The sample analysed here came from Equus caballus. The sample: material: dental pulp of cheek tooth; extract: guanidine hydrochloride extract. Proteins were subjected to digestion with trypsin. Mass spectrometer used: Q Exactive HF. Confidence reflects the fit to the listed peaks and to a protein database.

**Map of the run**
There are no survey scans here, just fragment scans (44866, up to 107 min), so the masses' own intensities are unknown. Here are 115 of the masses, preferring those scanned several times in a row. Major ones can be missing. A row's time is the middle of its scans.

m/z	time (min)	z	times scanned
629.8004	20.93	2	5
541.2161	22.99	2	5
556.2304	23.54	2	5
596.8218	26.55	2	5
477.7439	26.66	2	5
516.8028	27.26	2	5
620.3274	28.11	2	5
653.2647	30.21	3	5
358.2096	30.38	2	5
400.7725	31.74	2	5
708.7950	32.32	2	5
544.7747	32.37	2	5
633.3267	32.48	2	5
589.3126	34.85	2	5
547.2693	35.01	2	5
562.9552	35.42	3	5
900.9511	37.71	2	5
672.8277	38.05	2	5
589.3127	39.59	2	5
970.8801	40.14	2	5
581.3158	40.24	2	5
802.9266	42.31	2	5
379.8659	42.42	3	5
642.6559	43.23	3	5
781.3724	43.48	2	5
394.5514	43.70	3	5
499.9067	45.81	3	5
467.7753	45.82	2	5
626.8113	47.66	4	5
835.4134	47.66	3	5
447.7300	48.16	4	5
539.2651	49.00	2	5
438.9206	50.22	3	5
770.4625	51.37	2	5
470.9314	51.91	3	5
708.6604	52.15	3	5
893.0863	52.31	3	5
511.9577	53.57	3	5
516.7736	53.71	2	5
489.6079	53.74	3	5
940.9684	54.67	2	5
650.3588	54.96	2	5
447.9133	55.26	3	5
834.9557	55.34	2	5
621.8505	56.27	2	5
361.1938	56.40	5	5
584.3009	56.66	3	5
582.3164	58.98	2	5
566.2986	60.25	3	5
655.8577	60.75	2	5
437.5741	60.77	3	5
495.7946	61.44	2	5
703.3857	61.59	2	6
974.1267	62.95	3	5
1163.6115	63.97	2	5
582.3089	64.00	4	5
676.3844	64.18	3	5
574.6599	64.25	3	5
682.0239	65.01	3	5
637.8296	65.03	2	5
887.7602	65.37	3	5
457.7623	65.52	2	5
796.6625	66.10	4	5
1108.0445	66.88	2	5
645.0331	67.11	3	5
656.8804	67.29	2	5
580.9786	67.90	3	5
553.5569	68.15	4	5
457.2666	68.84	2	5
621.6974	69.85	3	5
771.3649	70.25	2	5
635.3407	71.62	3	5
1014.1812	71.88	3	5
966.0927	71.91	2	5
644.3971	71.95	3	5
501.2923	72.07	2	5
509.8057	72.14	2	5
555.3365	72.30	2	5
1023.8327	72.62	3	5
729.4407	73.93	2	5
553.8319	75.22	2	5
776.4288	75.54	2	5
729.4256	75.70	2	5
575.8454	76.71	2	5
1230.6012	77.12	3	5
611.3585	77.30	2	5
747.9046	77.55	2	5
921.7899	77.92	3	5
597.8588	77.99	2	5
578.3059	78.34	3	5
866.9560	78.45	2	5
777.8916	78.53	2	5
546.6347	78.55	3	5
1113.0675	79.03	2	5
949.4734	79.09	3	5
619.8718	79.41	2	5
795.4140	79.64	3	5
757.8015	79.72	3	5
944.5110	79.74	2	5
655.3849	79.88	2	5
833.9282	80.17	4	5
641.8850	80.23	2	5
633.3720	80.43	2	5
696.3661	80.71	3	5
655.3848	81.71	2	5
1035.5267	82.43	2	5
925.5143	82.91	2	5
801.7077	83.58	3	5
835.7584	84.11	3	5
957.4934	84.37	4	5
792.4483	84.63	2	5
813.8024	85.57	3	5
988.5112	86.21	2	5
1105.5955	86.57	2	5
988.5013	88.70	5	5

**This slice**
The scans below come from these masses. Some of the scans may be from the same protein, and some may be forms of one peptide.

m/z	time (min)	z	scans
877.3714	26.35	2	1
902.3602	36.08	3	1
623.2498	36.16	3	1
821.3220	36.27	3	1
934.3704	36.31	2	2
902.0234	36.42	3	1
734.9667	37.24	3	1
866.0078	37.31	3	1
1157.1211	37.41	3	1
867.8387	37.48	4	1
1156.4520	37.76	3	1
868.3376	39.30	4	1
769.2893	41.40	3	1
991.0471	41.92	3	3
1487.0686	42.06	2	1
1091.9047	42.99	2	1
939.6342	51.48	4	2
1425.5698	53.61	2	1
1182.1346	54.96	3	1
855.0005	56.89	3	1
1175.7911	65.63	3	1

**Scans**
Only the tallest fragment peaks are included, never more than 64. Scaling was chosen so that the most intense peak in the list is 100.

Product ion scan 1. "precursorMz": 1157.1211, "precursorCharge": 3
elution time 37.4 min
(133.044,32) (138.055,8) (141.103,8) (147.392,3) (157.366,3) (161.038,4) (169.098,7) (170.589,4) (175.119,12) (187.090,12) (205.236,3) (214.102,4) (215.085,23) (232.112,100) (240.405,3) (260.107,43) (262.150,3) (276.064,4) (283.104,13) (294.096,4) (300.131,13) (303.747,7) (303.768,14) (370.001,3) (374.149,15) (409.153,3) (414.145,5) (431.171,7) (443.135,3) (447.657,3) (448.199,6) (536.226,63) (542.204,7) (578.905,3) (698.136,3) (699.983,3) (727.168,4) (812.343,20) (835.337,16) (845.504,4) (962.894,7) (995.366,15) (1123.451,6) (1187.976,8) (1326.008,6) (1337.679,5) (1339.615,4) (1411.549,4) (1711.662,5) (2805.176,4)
Explained peaks:
175.119,y1 +R
262.150,y2 +S
536.226,y4 +C(+57.02)N
835.337,y7 +PSD
995.366,y8 +C(+57.02)
812.343,y13^2
962.894,y16^2 +GED
1123.451,y19^2 +GYT
1187.976,y20^2 +E
260.107,b2 +C(+57.02)V
374.149,b3 +N
431.171,b4 +G
414.145,b4-17
542.204,b5-17
133.044,a1
232.112,a2
276.064,internal-C(+57.02)D
300.131,internal-NGQ
Best candidate: C(+57.02)VNGQC(+57.02)VC(+57.02)DEGYTGEDC(+57.02)AQLRC(+57.02)PSDC(+57.02)NSR selected as M+2 - 0.90

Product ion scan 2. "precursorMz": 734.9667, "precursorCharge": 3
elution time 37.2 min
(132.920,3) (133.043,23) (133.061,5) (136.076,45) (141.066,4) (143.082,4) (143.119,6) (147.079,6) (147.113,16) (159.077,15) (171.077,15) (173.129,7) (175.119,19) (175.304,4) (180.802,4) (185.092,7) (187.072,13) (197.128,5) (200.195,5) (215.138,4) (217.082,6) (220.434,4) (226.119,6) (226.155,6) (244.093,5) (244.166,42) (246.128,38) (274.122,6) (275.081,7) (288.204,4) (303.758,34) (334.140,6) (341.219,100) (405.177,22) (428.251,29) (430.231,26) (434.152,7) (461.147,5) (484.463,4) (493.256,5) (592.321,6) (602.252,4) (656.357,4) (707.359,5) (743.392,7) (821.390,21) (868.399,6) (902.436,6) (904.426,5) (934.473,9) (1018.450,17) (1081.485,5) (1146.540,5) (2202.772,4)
Explained peaks:
147.113,y1 +K
244.166,y2 +P
341.219,y3 +P
428.251,y4 +S
656.357,y6 +EV
743.392,y7 +S
1018.450,y9 +DC(+57.02)
274.122,b2 +C(+57.02)I
434.152,b3 +C(+57.02)
226.155,y2-18
133.043,a1
246.128,a2
141.066,internal-TG-18
159.077,internal-TG
185.092,internal-SP
187.072,internal-EG
217.082,internal-SE
244.093,internal-NE
275.081,internal-C(+57.02)N
461.147,internal-C(+57.02)NEG
136.076,immonium Y
Best candidate: C(+57.02)IC(+57.02)NEGYTGEDC(+57.02)SEVSPPK selected as M+1 - 0.95

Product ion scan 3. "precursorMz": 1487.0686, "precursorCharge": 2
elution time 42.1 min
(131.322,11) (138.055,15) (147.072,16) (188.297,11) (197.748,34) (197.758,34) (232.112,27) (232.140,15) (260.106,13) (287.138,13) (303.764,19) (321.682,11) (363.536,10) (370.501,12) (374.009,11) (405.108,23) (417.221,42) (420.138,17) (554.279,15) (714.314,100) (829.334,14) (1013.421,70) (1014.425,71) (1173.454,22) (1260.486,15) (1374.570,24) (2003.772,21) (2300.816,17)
Explained peaks:
232.140,y2 +GR
417.221,y4 +GQ
554.279,y5 +H
714.314,y6 +C(+57.02)
829.334,y7 +D
1013.421,y9 +PS
1173.454,y10 +C(+57.02)
1260.486,y11 +S
260.106,b2 +C(+57.02)V
420.138,b3 +C(+57.02)
232.112,a2
405.108,internal-C(+57.02)ED
1014.425,y9 iso1
Best candidate: C(+57.02)VC(+57.02)EDGFTGPDC(+57.02)AELSC(+57.02)PSDC(+57.02)HGQGR selected as M+2 - 0.90

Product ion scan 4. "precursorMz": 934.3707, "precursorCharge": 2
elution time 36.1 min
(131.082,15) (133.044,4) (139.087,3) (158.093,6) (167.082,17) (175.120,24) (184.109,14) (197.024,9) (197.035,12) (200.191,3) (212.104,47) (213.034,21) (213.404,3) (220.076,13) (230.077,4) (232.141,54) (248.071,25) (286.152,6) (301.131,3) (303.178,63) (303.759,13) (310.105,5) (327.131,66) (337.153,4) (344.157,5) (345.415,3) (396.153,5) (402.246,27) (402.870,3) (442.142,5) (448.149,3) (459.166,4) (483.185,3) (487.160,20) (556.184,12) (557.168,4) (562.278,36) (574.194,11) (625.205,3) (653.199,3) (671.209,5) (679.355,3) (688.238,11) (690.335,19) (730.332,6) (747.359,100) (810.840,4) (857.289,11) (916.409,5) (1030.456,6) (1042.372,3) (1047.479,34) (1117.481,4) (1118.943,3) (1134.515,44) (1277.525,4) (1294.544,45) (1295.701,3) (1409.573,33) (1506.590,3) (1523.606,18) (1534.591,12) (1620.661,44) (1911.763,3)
Explained peaks:
175.120,y1 +R
232.141,y2 +G
303.178,y3 +A
402.246,y4 +V
562.278,y5 +C(+57.02)
690.335,y6 +Q
747.359,y7 +G
1047.479,y9 +NW
1134.515,y10 +S
1294.544,y11 +C(+57.02)
1409.573,y12 +D
1523.606,y13 +N
1620.661,y14 +P
810.840,y14^2
248.071,b2 +SC(+57.02)
459.166,b4 +PN
574.194,b5 +D
158.093,y1-17
286.152,y3-17
730.332,y7-17
916.409,y8-17
1030.456,y9-17
1117.481,y10-17
1277.525,y11-17
1506.590,y13-17
442.142,b4-17
556.184,b5-18
557.168,b5-17
220.076,a2
184.109,internal-PN-28
212.104,internal-PN
230.077,internal-ND
301.131,internal-NW
327.131,internal-PND
487.160,internal-C(+57.02)PND
688.238,internal-PNDC(+57.02)SN
133.044,immonium C(cam)
Best candidate: SC(+57.02)PNDC(+57.02)SNWGQC(+57.02)VAGR - 0.99

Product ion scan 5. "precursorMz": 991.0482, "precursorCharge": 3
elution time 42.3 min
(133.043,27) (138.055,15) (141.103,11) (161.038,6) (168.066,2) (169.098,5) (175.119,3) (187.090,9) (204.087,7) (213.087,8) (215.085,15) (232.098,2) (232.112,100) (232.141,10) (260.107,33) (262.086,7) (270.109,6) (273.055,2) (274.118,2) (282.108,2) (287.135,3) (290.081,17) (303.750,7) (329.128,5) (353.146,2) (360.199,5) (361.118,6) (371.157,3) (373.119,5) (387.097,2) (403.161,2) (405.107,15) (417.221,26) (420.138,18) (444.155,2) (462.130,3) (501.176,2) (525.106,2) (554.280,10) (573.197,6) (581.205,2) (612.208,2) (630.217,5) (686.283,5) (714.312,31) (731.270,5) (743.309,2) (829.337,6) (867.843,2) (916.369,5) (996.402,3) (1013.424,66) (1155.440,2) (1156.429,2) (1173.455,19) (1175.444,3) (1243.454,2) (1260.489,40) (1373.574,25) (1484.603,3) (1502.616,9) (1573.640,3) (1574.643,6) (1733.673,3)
Explained peaks:
175.119,y1 +R
232.141,y2 +G
360.199,y3 +Q
417.221,y4 +G
554.280,y5 +H
714.312,y6 +C(+57.02)
829.337,y7 +D
916.369,y8 +S
1013.424,y9 +P
1173.455,y10 +C(+57.02)
1260.489,y11 +S
1373.574,y12 +L
1502.616,y13 +E
1573.640,y14 +A
1733.673,y15 +C(+57.02)
260.107,b2 +C(+57.02)V
420.138,b3 +C(+57.02)
996.402,y9-17
1155.440,y10-18
1156.429,y10-17
1243.454,y11-17
1484.603,y13-18
133.043,a1
232.112,a2
213.087,internal-PD
262.086,internal-C(+57.02)E-28
270.109,internal-GPD
290.081,internal-C(+57.02)E
361.118,internal-C(+57.02)AE
371.157,internal-TGPD
373.119,internal-PDC(+57.02)
387.097,internal-C(+57.02)ED-18
405.107,internal-C(+57.02)ED
444.155,internal-PDC(+57.02)A
462.130,internal-C(+57.02)EDG
573.197,internal-PDC(+57.02)AE
686.283,internal-PDC(+57.02)AEL
1574.643,y14 iso1
Best candidate: C(+57.02)VC(+57.02)EDGFTGPDC(+57.02)AELSC(+57.02)PSDC(+57.02)HGQGR - 0.99

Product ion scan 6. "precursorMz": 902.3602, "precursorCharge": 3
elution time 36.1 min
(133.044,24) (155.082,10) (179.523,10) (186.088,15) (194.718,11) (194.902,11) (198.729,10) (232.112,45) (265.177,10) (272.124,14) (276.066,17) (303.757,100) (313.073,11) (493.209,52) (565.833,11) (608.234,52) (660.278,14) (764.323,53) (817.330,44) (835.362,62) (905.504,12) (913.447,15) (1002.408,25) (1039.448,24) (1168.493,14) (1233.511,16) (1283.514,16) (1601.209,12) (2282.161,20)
Explained peaks:
493.209,y4
608.234,y5 +D
764.323,y7 +GV
835.362,y8 +A
1039.448,y10 +GF
1168.493,y11 +E
1283.514,y12 +D
186.088,b2 +GQ
817.330,b7
1002.408,b9 +GQ
272.124,internal-GVD
276.066,internal-C(+57.02)D
133.044,immonium C(cam)
Best candidate: GQGRC(+57.02)EEGQC(+57.02)VC(+57.02)DEGFAGVDC(+57.02)GEK selected as M+1 - 0.90

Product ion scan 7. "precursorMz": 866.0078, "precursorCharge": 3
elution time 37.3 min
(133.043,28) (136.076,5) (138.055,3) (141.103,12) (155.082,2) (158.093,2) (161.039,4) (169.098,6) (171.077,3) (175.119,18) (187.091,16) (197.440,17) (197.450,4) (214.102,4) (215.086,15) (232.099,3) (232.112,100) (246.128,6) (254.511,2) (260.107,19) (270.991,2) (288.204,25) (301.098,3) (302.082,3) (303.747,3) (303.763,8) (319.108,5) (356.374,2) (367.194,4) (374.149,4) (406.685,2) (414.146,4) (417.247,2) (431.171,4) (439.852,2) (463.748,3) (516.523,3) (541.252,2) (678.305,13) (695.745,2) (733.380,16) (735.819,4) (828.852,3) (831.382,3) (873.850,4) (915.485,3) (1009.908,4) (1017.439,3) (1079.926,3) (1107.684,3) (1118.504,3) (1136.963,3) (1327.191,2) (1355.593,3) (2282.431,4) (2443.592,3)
Explained peaks:
175.119,y1 +R
288.204,y2 +L
417.247,y3 +E
733.380,y5 +C(+57.02)R
367.194,y5^2
1355.593,y11
678.305,y11^2
735.819,y12^2 +D
1009.908,y16^2
260.107,b2 +C(+57.02)V
374.149,b3 +N
431.171,b4 +G
158.093,y1-17
831.382,y6-17
1017.439,y8-17
414.146,b4-17
133.043,a1
232.112,a2
319.108,internal-NGM(+15.99)
136.076,immonium Y
Best candidate: C(+57.02)VNGM(+15.99)C(+57.02)IC(+57.02)DDGYTGEDC(+57.02)RELR - 0.99

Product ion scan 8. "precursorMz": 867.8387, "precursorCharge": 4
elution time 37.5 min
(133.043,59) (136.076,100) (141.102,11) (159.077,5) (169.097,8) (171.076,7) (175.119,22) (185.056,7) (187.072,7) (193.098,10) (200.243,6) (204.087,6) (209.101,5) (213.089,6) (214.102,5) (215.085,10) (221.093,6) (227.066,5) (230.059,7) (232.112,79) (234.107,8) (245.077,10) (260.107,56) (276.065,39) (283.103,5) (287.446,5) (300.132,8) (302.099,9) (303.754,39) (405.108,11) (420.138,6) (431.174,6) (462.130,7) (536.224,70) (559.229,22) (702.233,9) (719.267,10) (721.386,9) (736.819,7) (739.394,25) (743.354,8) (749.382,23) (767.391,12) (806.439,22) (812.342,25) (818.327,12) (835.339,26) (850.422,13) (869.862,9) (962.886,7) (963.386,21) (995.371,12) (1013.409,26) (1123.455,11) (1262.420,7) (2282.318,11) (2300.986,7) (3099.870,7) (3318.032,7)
Explained peaks:
175.119,y1 +R
536.224,y4 +C(+57.02)NS
835.339,y7 +PSD
995.371,y8 +C(+57.02)
812.342,y13^2
869.862,y14^2 +D
962.886,y16^2 +GE
1013.409,y17^2 +T
1123.455,y19^2 +GY
260.107,b2 +C(+57.02)V
431.174,b4 +NG
559.229,b5 +Q
719.267,b6 +C(+57.02)
818.327,b7 +V
702.233,b6-17
1262.420,b11-17
133.043,a1
232.112,a2
159.077,internal-TG
187.072,internal-EG
193.098,internal-GY-28
221.093,internal-GY
227.066,internal-DE-18
245.077,internal-DE
276.065,internal-C(+57.02)D
300.132,internal-NGQ
302.099,internal-DEG
405.108,internal-C(+57.02)DE
420.138,internal-C(+57.02)VC(+57.02)
462.130,internal-C(+57.02)DEG
136.076,immonium Y
963.386,y16^2 iso1
Best candidate: C(+57.02)VNGQC(+57.02)VC(+57.02)DEGYTGEDC(+57.02)AQLRC(+57.02)PSDC(+57.02)NSR selected as M+1 - 0.99

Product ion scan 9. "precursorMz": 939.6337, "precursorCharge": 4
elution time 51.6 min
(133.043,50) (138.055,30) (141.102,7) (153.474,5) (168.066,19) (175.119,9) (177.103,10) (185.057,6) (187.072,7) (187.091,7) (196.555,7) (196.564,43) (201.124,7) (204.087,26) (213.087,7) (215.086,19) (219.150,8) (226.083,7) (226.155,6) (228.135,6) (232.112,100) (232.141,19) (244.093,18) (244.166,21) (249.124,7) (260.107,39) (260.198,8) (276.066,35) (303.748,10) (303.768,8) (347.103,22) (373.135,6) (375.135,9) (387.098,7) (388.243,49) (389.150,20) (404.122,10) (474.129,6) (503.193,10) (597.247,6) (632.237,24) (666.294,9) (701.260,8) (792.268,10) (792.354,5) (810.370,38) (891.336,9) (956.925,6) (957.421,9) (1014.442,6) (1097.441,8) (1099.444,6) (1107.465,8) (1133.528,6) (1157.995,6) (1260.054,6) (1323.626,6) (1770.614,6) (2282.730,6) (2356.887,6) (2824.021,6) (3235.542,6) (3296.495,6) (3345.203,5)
Explained peaks:
175.119,y1 +R
232.141,y2 +G
388.243,y3 +R
810.370,y6 +C(+57.02)FD
956.925,y15^2
1014.442,y16^2 +D
1107.465,y18^2 +GE
1157.995,y19^2 +T
1260.054,y21^2 +GF
260.107,b2 +C(+57.02)V
389.150,b3 +E
503.193,b4 +N
632.237,b5 +E
792.268,b6 +C(+57.02)
891.336,b7 +V
792.354,y6-18
1133.528,y9-17
133.043,a1
232.112,a2
187.072,internal-DA
226.083,internal-EN-18
226.155,internal-PK
244.093,internal-EN
249.124,internal-FT
276.066,internal-C(+57.02)D
347.103,internal-C(+57.02)DA
373.135,internal-ENE
375.135,internal-VC(+57.02)D
404.122,internal-NEC(+57.02)
957.421,y15^2 iso1
Best candidate: C(+57.02)VENEC(+57.02)VC(+57.02)DAGFTGEDC(+57.02)SELIC(+57.02)PKDC(+57.02)FDRGR - 0.99

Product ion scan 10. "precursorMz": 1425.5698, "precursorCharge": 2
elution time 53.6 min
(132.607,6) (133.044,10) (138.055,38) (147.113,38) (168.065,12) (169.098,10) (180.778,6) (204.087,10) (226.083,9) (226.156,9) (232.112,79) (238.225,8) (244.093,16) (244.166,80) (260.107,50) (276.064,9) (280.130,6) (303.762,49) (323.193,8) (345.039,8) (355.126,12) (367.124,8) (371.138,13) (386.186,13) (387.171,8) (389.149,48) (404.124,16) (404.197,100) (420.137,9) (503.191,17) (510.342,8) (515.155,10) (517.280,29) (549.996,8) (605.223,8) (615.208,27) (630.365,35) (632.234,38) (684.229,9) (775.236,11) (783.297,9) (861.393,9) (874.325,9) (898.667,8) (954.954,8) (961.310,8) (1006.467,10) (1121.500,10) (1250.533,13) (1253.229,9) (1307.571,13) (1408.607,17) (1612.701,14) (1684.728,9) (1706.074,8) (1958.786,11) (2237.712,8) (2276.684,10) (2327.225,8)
Explained peaks:
147.113,y1 +K
244.166,y2 +P
404.197,y3 +C(+57.02)
517.280,y4 +I
630.365,y5 +L
1006.467,y8 +C(+57.02)SE
1121.500,y9 +D
1250.533,y10 +E
1307.571,y11 +G
1408.607,y12 +T
1612.701,y14 +GF
1958.786,y17 +C(+57.02)DA
260.107,b2 +C(+57.02)V
389.149,b3 +E
503.191,b4 +N
632.234,b5 +E
226.156,y2-18
386.186,y3-18
387.171,y3-17
371.138,b3-18
615.208,b5-17
775.236,b6-17
133.044,a1
232.112,a2
226.083,internal-EN-18
244.093,internal-EN
276.064,internal-C(+57.02)D
404.124,internal-NEC(+57.02)
420.137,internal-C(+57.02)VC(+57.02)
Best candidate: C(+57.02)VENEC(+57.02)VC(+57.02)DAGFTGEDC(+57.02)SELIC(+57.02)PK selected as M+1 - 0.99

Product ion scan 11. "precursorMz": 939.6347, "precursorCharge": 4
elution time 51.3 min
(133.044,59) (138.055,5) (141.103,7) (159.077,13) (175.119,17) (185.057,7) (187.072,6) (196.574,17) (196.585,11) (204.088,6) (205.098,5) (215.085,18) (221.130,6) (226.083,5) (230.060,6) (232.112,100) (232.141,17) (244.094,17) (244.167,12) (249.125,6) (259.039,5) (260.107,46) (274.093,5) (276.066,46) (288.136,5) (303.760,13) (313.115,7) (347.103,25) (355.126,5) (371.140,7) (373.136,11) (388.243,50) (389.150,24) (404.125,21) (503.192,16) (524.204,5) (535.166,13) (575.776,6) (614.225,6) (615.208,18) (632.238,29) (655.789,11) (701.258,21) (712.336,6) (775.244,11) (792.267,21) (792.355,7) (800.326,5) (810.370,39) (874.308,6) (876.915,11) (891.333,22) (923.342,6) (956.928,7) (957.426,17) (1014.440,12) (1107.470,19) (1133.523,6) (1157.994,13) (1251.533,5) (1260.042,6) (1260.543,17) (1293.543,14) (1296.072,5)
Same precursor as scan 9 and at about the same time. The peaks in common include that scan's y2, y3, y6, y15^2, y16^2, y18^2, y19^2 and y21^2.
Explained peaks:
175.119,y1 +R
232.141,y2 +G
388.243,y3 +R
810.370,y6 +C(+57.02)FD
575.776,y9^2 +PKD
655.789,y10^2 +C(+57.02)
712.336,y11^2 +I
876.915,y14^2 +SEL
956.928,y15^2 +C(+57.02)
1014.440,y16^2 +D
1107.470,y18^2 +GE
1157.994,y19^2 +T
1260.042,y21^2 +GF
260.107,b2 +C(+57.02)V
389.150,b3 +E
503.192,b4 +N
632.238,b5 +E
792.267,b6 +C(+57.02)
891.333,b7 +V
792.355,y6-18
1133.523,y9-17
1293.543,y10-17
1251.533,y21-17^2
371.140,b3-18
614.225,b5-18
615.208,b5-17
775.244,b6-17
874.308,b7-17
133.044,a1
232.112,a2
159.077,internal-TG
187.072,internal-DA
205.098,internal-GF
221.130,internal-FT-28
226.083,internal-EN-18
244.094,internal-EN
249.125,internal-FT
276.066,internal-C(+57.02)D
347.103,internal-C(+57.02)DA
355.126,internal-ENE-18
373.136,internal-ENE
404.125,internal-NEC(+57.02)
535.166,internal-C(+57.02)VC(+57.02)D
Best candidate: C(+57.02)VENEC(+57.02)VC(+57.02)DAGFTGEDC(+57.02)SELIC(+57.02)PKDC(+57.02)FDRGR - 0.99

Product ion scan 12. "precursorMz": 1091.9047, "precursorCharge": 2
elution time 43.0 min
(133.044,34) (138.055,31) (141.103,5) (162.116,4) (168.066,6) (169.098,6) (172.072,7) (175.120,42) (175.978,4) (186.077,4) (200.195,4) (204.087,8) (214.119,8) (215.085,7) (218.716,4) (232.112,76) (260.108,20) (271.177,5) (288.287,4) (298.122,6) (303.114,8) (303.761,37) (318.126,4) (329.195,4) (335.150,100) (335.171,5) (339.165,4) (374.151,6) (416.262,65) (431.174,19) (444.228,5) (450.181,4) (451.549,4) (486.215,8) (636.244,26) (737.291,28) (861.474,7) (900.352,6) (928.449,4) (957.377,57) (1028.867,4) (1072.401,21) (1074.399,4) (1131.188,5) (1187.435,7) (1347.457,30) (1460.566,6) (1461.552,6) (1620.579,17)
Explained peaks:
175.120,y1 +R
335.150,y2 +C(+57.02)
450.181,y3 +D
636.244,y5 +GE
737.291,y6 +T
900.352,y7 +Y
957.377,y8 +G
1072.401,y9 +D
1187.435,y10 +D
1347.457,y11 +C(+57.02)
1620.579,y13 +C(+57.02)I
260.108,b2 +C(+57.02)V
374.151,b3 +N
431.174,b4 +G
318.126,y2-17
133.044,a1
232.112,a2
172.072,internal-NG
214.119,internal-VN
303.114,internal-NGM
Best candidate: C(+57.02)VNGMC(+57.02)IC(+57.02)DDGYTGEDC(+57.02)R selected as M+1 - 0.90

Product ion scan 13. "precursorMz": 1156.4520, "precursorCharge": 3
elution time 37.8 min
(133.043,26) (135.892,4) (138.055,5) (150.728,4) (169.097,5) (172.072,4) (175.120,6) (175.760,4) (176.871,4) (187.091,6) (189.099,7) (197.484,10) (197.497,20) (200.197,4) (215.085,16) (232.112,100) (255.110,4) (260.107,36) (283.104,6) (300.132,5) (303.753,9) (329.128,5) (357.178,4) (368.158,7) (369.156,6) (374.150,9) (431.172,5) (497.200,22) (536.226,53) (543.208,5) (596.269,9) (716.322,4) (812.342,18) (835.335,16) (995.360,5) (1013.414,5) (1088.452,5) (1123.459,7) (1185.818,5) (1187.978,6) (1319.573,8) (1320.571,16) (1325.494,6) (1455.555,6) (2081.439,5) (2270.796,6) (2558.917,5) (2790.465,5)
Explained peaks:
175.120,y1 +R
536.226,y4 +C(+57.02)NS
835.335,y7 +PSD
995.360,y8 +C(+57.02)
812.342,y13^2
1013.414,y17^2
1123.459,y19^2 +GY
1187.978,y20^2 +E
1325.494,y22^2 +C(+57.02)D
260.107,b2 +C(+57.02)V
374.150,b3 +N
431.172,b4 +G
133.043,a1
232.112,a2
172.072,internal-NG
300.132,internal-NGQ
Best candidate: C(+57.02)VNGQC(+57.02)VC(+57.02)DEGYTGEDC(+57.02)AQLRC(+57.02)PSDC(+57.02)NSR - 0.90

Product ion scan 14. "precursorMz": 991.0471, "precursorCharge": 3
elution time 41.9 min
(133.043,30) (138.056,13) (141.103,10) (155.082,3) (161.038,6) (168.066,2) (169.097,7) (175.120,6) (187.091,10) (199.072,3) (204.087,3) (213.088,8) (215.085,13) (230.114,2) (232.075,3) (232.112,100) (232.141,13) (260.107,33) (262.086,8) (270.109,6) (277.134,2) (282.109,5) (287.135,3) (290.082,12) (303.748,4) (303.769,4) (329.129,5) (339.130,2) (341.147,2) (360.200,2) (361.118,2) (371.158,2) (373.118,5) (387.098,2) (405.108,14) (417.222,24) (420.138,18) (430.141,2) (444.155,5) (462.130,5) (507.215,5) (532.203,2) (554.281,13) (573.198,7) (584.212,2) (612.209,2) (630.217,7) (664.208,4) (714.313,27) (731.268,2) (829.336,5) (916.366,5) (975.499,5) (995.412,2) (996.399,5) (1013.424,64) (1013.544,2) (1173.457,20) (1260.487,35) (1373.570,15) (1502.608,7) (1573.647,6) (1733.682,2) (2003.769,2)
Same precursor as scan 5 and at about the same time. Recurring here: scan 5's y8, y9, y10, y11, y12, y13, y14 and y15.
Explained peaks:
175.120,y1 +R
232.141,y2 +G
360.200,y3 +Q
417.222,y4 +G
554.281,y5 +H
714.313,y6 +C(+57.02)
829.336,y7 +D
916.366,y8 +S
1013.424,y9 +P
507.215,y9^2
1173.457,y10 +C(+57.02)
1260.487,y11 +S
1373.570,y12 +L
1502.608,y13 +E
1573.647,y14 +A
1733.682,y15 +C(+57.02)
260.107,b2 +C(+57.02)V
420.138,b3 +C(+57.02)
664.208,b5 +ED
995.412,y9-18
996.399,y9-17
133.043,a1
232.112,a2
155.082,internal-GP
213.088,internal-PD
232.075,internal-C(+57.02)A
262.086,internal-C(+57.02)E-28
270.109,internal-GPD
290.082,internal-C(+57.02)E
361.118,internal-C(+57.02)AE
371.158,internal-TGPD
373.118,internal-PDC(+57.02)
387.098,internal-C(+57.02)ED-18
405.108,internal-C(+57.02)ED
430.141,internal-GPDC(+57.02)
444.155,internal-PDC(+57.02)A
462.130,internal-C(+57.02)EDG
573.198,internal-PDC(+57.02)AE
Best candidate: C(+57.02)VC(+57.02)EDGFTGPDC(+57.02)AELSC(+57.02)PSDC(+57.02)HGQGR - 0.99

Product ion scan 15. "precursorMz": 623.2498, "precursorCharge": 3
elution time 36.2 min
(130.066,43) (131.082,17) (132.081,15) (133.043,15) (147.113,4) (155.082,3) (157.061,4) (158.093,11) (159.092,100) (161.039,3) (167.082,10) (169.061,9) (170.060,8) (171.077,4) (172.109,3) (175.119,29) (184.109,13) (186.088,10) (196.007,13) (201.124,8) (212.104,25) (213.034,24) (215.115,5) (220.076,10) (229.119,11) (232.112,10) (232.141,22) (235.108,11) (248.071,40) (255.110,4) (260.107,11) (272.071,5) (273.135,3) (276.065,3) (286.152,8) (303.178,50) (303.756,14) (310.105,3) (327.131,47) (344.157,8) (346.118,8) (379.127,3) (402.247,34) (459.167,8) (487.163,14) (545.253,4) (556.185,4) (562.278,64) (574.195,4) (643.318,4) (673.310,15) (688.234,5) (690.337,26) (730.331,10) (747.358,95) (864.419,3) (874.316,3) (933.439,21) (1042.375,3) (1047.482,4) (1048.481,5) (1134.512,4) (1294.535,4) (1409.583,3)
Same neutral mass as scan 4, at another charge and at about the same time. Recurring here: scan 4's y4, y5, y6, y7, y9, y10, y11 and y12.
Explained peaks:
175.119,y1 +R
232.141,y2 +G
303.178,y3 +A
402.247,y4 +V
562.278,y5 +C(+57.02)
690.337,y6 +Q
747.358,y7 +G
933.439,y8 +W
1047.482,y9 +N
1134.512,y10 +S
1294.535,y11 +C(+57.02)
1409.583,y12 +D
248.071,b2 +SC(+57.02)
459.167,b4 +PN
574.195,b5 +D
158.093,y1-17
215.115,y2-17
286.152,y3-17
545.253,y5-17
673.310,y6-17
730.331,y7-17
556.185,b5-18
220.076,a2
184.109,internal-PN-28
186.088,internal-GQ
212.104,internal-PN
232.112,internal-C(+57.02)V-28
260.107,internal-C(+57.02)V
276.065,internal-DC(+57.02)
327.131,internal-PND
346.118,internal-GQC(+57.02)
487.163,internal-C(+57.02)PND
688.234,internal-PNDC(+57.02)SN
133.043,immonium C(cam)
159.092,immonium W
1048.481,y9 iso1
Best candidate: SC(+57.02)PNDC(+57.02)SNWGQC(+57.02)VAGR - 0.99

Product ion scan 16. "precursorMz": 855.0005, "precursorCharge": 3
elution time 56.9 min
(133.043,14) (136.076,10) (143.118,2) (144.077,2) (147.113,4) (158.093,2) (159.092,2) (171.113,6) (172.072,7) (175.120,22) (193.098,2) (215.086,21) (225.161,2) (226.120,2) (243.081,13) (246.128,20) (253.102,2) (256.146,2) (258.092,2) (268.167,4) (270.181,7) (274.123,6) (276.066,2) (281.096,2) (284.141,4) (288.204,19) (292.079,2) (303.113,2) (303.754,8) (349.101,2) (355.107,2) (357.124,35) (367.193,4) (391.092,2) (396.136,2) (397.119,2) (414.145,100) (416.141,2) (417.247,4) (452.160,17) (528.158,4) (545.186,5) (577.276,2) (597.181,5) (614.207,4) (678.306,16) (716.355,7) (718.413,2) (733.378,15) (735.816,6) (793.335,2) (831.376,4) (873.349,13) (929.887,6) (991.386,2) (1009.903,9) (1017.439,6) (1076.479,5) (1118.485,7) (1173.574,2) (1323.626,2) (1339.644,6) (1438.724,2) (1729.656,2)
Relative to scan 7, the neutral mass is about 33.02 Da lighter. The peaks in common include scan 7's y1, y2, y3, y5, y5^2, y11^2, y12^2 and y16^2.
Explained peaks:
175.120,y1 +R
288.204,y2 +L
417.247,y3 +E
733.378,y5 +C(+57.02)R
367.193,y5^2
678.306,y11^2
735.816,y12^2 +D
793.335,y13^2 +D
873.349,y14^2 +C(+57.02)
929.887,y15^2 +I
1009.903,y16^2 +C(+57.02)
243.081,b2 +C(+39.99)V
357.124,b3 +N
414.145,b4 +G
545.186,b5 +M
158.093,y1-17
716.355,y5-17
831.376,y6-17
1017.439,y8-17
1118.485,y9-17
396.136,b4-18
397.119,b4-17
528.158,b5-17
215.086,a2
144.077,internal-NG-28
172.072,internal-NG
246.128,internal-C(+57.02)I-28
274.123,internal-C(+57.02)I
276.066,internal-C(+57.02)D
292.079,internal-MC(+57.02)
303.113,internal-NGM
349.101,internal-GMC(+57.02)
391.092,internal-C(+57.02)DD
133.043,immonium C(cam)
136.076,immonium Y
Best candidate: C(+39.99)VNGMC(+57.02)IC(+57.02)DDGYTGEDC(+57.02)RELR - 0.75

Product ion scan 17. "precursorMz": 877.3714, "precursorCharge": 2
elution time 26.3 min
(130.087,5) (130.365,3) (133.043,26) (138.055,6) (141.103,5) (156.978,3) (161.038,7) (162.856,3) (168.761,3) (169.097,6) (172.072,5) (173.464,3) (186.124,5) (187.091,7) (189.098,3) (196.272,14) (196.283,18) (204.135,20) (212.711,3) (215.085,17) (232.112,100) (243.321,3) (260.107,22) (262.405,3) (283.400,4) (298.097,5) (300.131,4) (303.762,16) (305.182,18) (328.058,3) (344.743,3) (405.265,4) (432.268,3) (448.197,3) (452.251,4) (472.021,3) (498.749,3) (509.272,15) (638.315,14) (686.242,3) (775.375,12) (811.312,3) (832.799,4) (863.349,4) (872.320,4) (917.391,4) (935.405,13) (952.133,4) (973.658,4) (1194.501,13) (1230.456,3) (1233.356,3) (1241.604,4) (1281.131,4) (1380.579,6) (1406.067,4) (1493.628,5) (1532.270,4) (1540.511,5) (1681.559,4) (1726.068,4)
Explained peaks:
204.135,y2 +GK
305.182,y3 +T
452.251,y4 +F
509.272,y5 +G
638.315,y6 +E
775.375,y7 +H
935.405,y8 +C(+57.02)
1194.501,y10 +C(+57.02)V
1493.628,y13 +NGQ
260.107,b2 +C(+57.02)V
130.087,y1-17
186.124,y2-18
917.391,y8-18
133.043,a1
232.112,a2
172.072,internal-NG
298.097,internal-C(+57.02)H
300.131,internal-NGQ
Best candidate: C(+57.02)VNGQC(+57.02)VC(+57.02)HEGFTGK selected as M+1 - 0.99

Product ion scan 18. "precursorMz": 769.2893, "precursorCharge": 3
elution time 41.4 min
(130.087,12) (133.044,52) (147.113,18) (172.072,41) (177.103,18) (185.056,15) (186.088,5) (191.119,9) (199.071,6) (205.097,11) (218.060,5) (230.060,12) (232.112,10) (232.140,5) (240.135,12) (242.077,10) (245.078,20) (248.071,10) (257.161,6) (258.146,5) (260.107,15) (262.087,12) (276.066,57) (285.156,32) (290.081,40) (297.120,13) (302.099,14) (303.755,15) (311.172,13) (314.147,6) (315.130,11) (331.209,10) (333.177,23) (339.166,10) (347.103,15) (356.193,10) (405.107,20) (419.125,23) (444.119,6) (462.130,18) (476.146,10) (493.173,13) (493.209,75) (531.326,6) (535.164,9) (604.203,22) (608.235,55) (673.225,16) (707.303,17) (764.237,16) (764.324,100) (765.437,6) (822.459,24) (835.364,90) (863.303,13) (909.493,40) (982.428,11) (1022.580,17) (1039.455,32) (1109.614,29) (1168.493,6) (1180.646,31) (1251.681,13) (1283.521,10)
Explained peaks:
147.113,y1 +K
333.177,y3 +GE
493.209,y4 +C(+57.02)
608.235,y5 +D
707.303,y6 +V
764.324,y7 +G
835.364,y8 +A
982.428,y9 +F
1039.455,y10 +G
1168.493,y11 +E
1283.521,y12 +D
290.081,b2 +C(+57.02)E
419.125,b3 +E
476.146,b4 +G
604.203,b5 +Q
764.237,b6 +C(+57.02)
863.303,b7 +V
130.087,y1-17
258.146,y2-18
133.044,a1
262.087,a2
177.103,internal-GF-28
186.088,internal-GQ
205.097,internal-GF
218.060,internal-C(+57.02)G
232.112,internal-C(+57.02)V-28
245.078,internal-DE
248.071,internal-C(+57.02)D-28
260.107,internal-C(+57.02)V
276.066,internal-C(+57.02)D
297.120,internal-EGQ-18
302.099,internal-DEG
315.130,internal-EGQ
347.103,internal-C(+57.02)GE
405.107,internal-C(+57.02)DE
462.130,internal-C(+57.02)DEG
535.164,internal-C(+57.02)VC(+57.02)D
Best candidate: C(+57.02)EEGQC(+57.02)VC(+57.02)DEGFAGVDC(+57.02)GEK - 0.99
Likely co-fragmented peptide: GNLAASLSGPHSIVGR, 2+, precursor 768.42. Ions: b2 172.072, y2 232.140, b3 285.156, y3 331.209, b4 356.193, y5 531.326, y7 765.437, y8 822.459, y9 909.493, y10 1022.580, y11 1109.614, y12 1180.646, y13 1251.681

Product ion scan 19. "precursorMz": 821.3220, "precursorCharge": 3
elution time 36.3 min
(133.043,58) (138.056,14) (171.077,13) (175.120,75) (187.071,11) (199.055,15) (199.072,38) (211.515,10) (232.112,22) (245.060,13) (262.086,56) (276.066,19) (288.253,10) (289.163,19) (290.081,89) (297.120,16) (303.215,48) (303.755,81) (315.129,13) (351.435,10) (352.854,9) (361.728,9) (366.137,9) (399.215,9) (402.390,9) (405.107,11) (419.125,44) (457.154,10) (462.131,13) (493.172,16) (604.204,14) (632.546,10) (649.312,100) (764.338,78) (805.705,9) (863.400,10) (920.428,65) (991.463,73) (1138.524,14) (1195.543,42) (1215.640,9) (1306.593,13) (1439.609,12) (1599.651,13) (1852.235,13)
Relative to scan 18, this peptide measures about 156.10 Da heavier. The peaks in common include scan 18's b2, b3 and b5. Shifted by that mass: scan 18's y1 to 303.215 (y2 here), y4 to 649.312 (y5 here), y5 to 764.338 (y6 here), y6 to 863.400 (y7 here), y7 to 920.428 (y8 here).
Explained peaks:
175.120,y1 +R
303.215,y2 +K
649.312,y5 +C(+57.02)GE
764.338,y6 +D
863.400,y7 +V
920.428,y8 +G
991.463,y9 +A
1138.524,y10 +F
1195.543,y11 +G
1439.609,y13 +DE
1599.651,y14 +C(+57.02)
290.081,b2 +C(+57.02)E
419.125,b3 +E
604.204,b5 +GQ
1306.593,y12-18
133.043,a1
262.086,a2
187.071,internal-EG
276.066,internal-C(+57.02)D
297.120,internal-EGQ-18
315.129,internal-EGQ
405.107,internal-C(+57.02)DE
462.131,internal-C(+57.02)DEG
Best candidate: C(+57.02)EEGQC(+57.02)VC(+57.02)DEGFAGVDC(+57.02)GEKR - 0.99

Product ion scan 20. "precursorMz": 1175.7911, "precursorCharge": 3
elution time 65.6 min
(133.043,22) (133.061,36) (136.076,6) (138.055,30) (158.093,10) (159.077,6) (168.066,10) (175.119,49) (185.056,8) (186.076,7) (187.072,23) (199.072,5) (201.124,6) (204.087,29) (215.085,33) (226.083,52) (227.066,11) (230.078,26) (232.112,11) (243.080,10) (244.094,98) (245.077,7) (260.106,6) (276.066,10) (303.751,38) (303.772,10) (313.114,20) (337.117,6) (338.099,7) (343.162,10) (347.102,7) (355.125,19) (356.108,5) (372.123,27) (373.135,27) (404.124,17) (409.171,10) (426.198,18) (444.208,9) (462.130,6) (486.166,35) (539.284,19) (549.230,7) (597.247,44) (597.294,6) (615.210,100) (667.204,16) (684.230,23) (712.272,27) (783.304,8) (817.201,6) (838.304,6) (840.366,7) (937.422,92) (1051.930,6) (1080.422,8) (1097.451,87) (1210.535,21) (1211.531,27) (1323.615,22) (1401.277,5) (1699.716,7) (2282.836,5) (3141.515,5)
Explained peaks:
175.119,y1 +R
597.247,y4 +C(+57.02)FD
712.272,y5 +D
840.366,y6 +K
937.422,y7 +P
1097.451,y8 +C(+57.02)
549.230,y8^2
1210.535,y9 +I
1323.615,y10 +L
1699.716,y13 +C(+57.02)SE
243.080,b2 +C(+39.99)V
372.123,b3 +E
486.166,b4 +N
615.210,b5 +E
158.093,y1-17
1080.422,y8-17
215.085,a2
159.077,internal-TG
187.072,internal-DA
226.083,internal-EN-18
227.066,internal-ED-18
232.112,internal-C(+57.02)V-28
244.094,internal-EN
245.077,internal-ED
260.106,internal-C(+57.02)V
276.066,internal-C(+57.02)D
343.162,internal-VEN
347.102,internal-C(+57.02)DA
355.125,internal-ENE-18
373.135,internal-ENE
404.124,internal-NEC(+57.02)
462.130,internal-GEDC(+57.02)
133.043,immonium C(cam)
1211.531,y9 iso1
Best candidate: C(+39.99)VENEC(+57.02)VC(+57.02)DAGFTGEDC(+57.02)SELIC(+57.02)PKDC(+57.02)FDR - 0.40

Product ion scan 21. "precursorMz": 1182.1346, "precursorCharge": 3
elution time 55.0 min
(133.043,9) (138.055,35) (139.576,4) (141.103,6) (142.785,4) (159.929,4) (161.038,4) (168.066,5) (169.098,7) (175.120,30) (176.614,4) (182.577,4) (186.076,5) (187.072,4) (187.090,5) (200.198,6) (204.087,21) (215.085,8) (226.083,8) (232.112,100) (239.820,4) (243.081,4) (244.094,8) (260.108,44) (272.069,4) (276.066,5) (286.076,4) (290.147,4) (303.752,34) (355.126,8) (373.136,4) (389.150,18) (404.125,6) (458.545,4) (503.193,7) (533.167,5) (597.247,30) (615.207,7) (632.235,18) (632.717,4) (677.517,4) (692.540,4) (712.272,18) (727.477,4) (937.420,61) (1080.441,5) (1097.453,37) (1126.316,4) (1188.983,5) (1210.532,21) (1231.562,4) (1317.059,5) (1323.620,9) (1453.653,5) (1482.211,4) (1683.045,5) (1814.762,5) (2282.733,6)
Explained peaks:
175.120,y1 +R
290.147,y2 +D
597.247,y4 +C(+57.02)F
712.272,y5 +D
937.420,y7 +PK
1097.453,y8 +C(+57.02)
1210.532,y9 +I
1323.620,y10 +L
1814.762,y14
260.108,b2 +C(+57.02)V
389.150,b3 +E
503.193,b4 +N
632.235,b5 +E
615.207,b5-17
133.043,a1
232.112,a2
187.072,internal-DA
226.083,internal-EN-18
244.094,internal-EN
276.066,internal-C(+57.02)D
355.126,internal-ENE-18
373.136,internal-ENE
404.125,internal-NEC(+57.02)
533.167,internal-ENEC(+57.02)
Best candidate: C(+57.02)VENEC(+57.02)VC(+57.02)DAGFTGEDC(+57.02)SELIC(+57.02)PKDC(+57.02)FDR selected as M+2 - 0.99

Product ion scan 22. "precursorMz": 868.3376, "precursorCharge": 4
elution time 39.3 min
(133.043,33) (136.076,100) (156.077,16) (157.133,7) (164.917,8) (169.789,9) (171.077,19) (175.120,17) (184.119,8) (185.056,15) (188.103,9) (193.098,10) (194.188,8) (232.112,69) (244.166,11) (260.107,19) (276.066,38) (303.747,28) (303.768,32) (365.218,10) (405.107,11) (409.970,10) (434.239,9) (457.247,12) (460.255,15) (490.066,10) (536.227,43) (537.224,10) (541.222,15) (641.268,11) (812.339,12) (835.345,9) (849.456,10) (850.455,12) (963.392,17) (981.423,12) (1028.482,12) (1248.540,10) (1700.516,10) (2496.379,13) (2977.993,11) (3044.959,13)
Explained peaks:
175.120,y1 +R
536.227,y4 +C(+57.02)NS
835.345,y7 +PSD
812.339,y13^2
260.107,b2 +C(+57.02)V
133.043,a1
232.112,a2
276.066,internal-C(+57.02)D
405.107,internal-C(+57.02)DE
136.076,immonium Y
Best candidate: C(+57.02)VN(+0.98)GQC(+57.02)VC(+57.02)DEGYTGEDC(+57.02)AQLRC(+57.02)PSDC(+57.02)NSR selected as M+2 - 0.40; alternatively C(+57.02)VNGQC(+57.02)VC(+57.02)DEGYTGEDC(+57.02)AQ(+0.98)LRC(+57.02)PSDC(+57.02)NSR selected as M+2 - 0.10; alternatively C(+57.02)VNGQC(+57.02)VC(+57.02)DEGYTGEDC(+57.02)AQLRC(+57.02)PSDC(+57.02)NSR selected as M+3 - 0.10

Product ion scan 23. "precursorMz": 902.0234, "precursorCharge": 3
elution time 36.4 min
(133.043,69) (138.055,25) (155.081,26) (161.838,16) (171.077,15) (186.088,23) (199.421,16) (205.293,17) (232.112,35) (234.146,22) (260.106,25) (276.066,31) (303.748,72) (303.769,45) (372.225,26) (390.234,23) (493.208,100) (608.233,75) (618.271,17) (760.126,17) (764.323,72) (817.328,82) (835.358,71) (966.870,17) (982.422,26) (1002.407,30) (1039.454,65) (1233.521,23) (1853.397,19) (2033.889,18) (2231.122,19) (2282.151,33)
Relative to scan 18, the neutral mass is about 398.20 Da heavier. Recurring here: scan 18's y4, y5, y7, y8, y9 and y10. Moved by the same mass: scan 18's b3 to 817.328 (b7 here), b5 to 1002.407 (b9 here).
Explained peaks:
493.208,y4
608.233,y5 +D
764.323,y7 +GV
835.358,y8 +A
982.422,y9 +F
1039.454,y10 +G
186.088,b2 +GQ
817.328,b7
1002.407,b9 +GQ
232.112,internal-C(+57.02)V-28
260.106,internal-C(+57.02)V
276.066,internal-C(+57.02)D
133.043,immonium C(cam)
Best candidate: GQGRC(+57.02)EEGQC(+57.02)VC(+57.02)DEGFAGVDC(+57.02)GEK - 0.90

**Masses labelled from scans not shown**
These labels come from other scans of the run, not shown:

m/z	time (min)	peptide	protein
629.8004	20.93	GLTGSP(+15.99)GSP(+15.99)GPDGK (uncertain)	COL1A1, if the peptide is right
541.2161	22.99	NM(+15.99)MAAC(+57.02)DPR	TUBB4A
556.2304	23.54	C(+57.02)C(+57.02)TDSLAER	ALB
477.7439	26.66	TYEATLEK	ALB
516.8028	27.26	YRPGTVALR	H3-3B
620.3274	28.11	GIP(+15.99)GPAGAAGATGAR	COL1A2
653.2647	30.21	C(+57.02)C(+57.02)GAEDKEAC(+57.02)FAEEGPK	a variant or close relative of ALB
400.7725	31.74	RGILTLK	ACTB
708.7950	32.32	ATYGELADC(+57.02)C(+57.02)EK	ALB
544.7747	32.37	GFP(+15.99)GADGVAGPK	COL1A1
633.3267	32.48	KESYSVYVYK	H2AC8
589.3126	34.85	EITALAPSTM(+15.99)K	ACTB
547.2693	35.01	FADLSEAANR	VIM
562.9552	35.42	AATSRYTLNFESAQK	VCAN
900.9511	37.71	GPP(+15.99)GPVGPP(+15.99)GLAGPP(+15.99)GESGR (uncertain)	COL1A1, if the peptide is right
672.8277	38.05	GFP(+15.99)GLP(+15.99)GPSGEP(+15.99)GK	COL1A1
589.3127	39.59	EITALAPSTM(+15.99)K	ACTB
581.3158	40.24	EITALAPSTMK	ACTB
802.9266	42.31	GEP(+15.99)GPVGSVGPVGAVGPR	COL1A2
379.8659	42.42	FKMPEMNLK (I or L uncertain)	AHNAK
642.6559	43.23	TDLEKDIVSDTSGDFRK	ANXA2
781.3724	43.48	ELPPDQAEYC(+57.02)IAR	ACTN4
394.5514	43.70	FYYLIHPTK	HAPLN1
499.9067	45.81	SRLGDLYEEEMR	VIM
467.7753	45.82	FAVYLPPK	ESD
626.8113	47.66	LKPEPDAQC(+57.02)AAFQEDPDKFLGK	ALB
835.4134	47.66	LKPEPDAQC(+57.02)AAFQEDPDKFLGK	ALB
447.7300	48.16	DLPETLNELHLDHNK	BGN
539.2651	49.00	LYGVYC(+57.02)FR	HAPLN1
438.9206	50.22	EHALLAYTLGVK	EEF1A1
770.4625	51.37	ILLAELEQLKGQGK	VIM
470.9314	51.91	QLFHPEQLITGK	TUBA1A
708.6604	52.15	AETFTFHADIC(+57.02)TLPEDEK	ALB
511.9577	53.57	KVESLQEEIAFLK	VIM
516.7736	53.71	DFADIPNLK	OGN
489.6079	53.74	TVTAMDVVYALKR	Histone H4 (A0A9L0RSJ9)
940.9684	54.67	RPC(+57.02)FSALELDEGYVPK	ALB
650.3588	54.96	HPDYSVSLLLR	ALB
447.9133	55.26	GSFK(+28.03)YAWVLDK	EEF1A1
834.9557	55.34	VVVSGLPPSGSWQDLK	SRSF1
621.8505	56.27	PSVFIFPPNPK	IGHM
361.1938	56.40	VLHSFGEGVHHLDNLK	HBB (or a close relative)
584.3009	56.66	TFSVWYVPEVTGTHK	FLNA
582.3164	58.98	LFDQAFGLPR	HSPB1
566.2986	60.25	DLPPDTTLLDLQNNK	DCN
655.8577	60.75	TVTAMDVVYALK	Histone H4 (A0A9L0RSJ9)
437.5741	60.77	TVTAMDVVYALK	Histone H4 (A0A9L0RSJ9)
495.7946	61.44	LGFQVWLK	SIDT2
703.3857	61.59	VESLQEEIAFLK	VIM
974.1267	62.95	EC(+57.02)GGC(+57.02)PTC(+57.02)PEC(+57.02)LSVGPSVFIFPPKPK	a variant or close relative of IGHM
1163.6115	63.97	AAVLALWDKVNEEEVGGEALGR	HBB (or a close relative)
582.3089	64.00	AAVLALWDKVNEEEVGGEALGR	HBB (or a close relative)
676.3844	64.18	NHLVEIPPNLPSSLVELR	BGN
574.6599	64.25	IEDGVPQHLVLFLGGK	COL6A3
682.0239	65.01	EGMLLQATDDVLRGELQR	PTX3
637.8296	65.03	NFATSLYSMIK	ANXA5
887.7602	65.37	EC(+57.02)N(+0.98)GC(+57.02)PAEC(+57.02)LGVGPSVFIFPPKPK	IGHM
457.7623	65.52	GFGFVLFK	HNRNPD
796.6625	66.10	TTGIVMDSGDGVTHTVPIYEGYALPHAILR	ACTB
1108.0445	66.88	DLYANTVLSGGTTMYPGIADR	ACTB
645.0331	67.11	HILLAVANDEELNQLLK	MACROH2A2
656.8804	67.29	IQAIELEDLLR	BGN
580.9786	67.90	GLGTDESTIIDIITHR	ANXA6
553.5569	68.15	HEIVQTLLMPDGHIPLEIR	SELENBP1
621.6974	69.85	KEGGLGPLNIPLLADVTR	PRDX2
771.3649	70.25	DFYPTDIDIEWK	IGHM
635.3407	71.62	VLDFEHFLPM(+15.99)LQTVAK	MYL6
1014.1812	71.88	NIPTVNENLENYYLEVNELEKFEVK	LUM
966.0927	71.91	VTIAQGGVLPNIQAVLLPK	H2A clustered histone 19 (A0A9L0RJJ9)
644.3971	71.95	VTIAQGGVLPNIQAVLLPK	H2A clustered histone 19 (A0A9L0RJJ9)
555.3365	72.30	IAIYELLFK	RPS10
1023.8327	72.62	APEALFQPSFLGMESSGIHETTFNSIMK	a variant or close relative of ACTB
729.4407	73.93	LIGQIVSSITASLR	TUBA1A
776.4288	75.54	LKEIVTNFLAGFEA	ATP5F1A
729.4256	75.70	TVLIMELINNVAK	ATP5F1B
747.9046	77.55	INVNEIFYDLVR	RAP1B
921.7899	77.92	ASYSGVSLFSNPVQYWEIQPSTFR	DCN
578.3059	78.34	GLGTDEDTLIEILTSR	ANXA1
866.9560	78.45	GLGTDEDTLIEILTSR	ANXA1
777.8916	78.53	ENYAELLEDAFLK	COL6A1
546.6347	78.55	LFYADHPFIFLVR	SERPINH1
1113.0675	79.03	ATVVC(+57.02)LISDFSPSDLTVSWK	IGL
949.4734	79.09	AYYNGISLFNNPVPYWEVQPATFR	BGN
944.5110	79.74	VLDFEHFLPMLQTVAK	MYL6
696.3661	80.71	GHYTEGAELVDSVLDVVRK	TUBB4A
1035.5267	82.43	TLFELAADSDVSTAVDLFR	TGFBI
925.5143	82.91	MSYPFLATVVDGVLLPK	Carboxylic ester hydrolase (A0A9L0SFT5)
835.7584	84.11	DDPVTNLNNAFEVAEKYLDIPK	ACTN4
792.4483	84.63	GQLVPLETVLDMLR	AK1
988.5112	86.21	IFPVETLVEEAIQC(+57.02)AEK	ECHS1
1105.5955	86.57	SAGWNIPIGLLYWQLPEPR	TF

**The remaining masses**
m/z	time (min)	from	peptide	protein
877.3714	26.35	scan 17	C(+57.02)VNGQC(+57.02)VC(+57.02)HEGFTGK selected as M+1	TNC
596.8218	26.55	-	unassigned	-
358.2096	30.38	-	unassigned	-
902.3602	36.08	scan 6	GQGRC(+57.02)EEGQC(+57.02)VC(+57.02)DEGFAGVDC(+57.02)GEK selected as M+1	TNC
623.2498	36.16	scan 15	SC(+57.02)PNDC(+57.02)SNWGQC(+57.02)VAGR	TNC
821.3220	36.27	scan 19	C(+57.02)EEGQC(+57.02)VC(+57.02)DEGFAGVDC(+57.02)GEKR	TNC
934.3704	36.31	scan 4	SC(+57.02)PNDC(+57.02)SNWGQC(+57.02)VAGR	TNC
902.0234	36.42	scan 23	GQGRC(+57.02)EEGQC(+57.02)VC(+57.02)DEGFAGVDC(+57.02)GEK	TNC
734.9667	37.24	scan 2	C(+57.02)IC(+57.02)NEGYTGEDC(+57.02)SEVSPPK selected as M+1	TNC
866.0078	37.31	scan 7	C(+57.02)VNGM(+15.99)C(+57.02)IC(+57.02)DDGYTGEDC(+57.02)RELR	TNC
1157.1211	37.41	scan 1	C(+57.02)VNGQC(+57.02)VC(+57.02)DEGYTGEDC(+57.02)AQLRC(+57.02)PSDC(+57.02)NSR selected as M+2	TNC
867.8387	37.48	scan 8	C(+57.02)VNGQC(+57.02)VC(+57.02)DEGYTGEDC(+57.02)AQLRC(+57.02)PSDC(+57.02)NSR selected as M+1	TNC
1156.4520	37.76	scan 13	C(+57.02)VNGQC(+57.02)VC(+57.02)DEGYTGEDC(+57.02)AQLRC(+57.02)PSDC(+57.02)NSR	TNC
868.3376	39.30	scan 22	C(+57.02)VN(+0.98)GQC(+57.02)VC(+57.02)DEGYTGEDC(+57.02)AQLRC(+57.02)PSDC(+57.02)NSR selected as M+2 (only a guess)	TNC, if the peptide is right
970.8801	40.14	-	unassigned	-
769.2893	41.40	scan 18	C(+57.02)EEGQC(+57.02)VC(+57.02)DEGFAGVDC(+57.02)GEK	TNC
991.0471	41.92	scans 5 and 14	C(+57.02)VC(+57.02)EDGFTGPDC(+57.02)AELSC(+57.02)PSDC(+57.02)HGQGR	TNC
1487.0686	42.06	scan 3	C(+57.02)VC(+57.02)EDGFTGPDC(+57.02)AELSC(+57.02)PSDC(+57.02)HGQGR selected as M+2	TNC
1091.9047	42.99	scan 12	C(+57.02)VNGMC(+57.02)IC(+57.02)DDGYTGEDC(+57.02)R selected as M+1	TNC
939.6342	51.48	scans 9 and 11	C(+57.02)VENEC(+57.02)VC(+57.02)DAGFTGEDC(+57.02)SELIC(+57.02)PKDC(+57.02)FDRGR	TNC
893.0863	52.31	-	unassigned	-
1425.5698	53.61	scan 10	C(+57.02)VENEC(+57.02)VC(+57.02)DAGFTGEDC(+57.02)SELIC(+57.02)PK selected as M+1	TNC
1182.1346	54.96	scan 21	C(+57.02)VENEC(+57.02)VC(+57.02)DAGFTGEDC(+57.02)SELIC(+57.02)PKDC(+57.02)FDR selected as M+2	TNC
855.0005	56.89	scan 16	C(+39.99)VNGMC(+57.02)IC(+57.02)DDGYTGEDC(+57.02)RELR (uncertain)	TNC, if the peptide is right
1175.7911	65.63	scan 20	C(+39.99)VENEC(+57.02)VC(+57.02)DAGFTGEDC(+57.02)SELIC(+57.02)PKDC(+57.02)FDR (only a guess)	TNC, if the peptide is right
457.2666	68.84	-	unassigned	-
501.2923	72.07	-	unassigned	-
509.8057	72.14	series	probably an ethoxylated polymer, one of a series with steps of C2H4O	-
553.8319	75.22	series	probably an ethoxylated polymer, one of a series with steps of C2H4O	-
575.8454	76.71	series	probably an ethoxylated polymer, one of a series with steps of C2H4O	-
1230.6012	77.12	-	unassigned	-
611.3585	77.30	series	probably an ethoxylated polymer, one of a series with steps of C2H4O	-
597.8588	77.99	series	probably an ethoxylated polymer, one of a series with steps of C2H4O	-
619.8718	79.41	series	probably an ethoxylated polymer, one of a series with steps of C2H4O	-
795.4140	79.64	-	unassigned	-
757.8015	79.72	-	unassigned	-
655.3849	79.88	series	probably an ethoxylated polymer, one of a series with steps of C2H4O	-
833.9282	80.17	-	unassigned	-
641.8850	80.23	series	probably an ethoxylated polymer, one of a series with steps of C2H4O	-
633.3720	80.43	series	probably an ethoxylated polymer, one of a series with steps of C2H4O	-
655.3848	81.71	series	probably an ethoxylated polymer, one of a series with steps of C2H4O	-
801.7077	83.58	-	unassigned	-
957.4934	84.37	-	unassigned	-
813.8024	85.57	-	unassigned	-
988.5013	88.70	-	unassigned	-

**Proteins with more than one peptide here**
- Scans 1, 2, 3, 4, 5, 6, 7, 8, 9, 10, 11, 12, 13, 14, 15, 17, 18, 19, 21 and 23: 13 peptides of Tenascin (TNC, A0A3Q2HD92). These scans cover residues 294-324, 352-376, 418-446, 480-500, 516-556 and 593-627 of its 2384 residues. Scans 16, 20 and 22 may belong here too.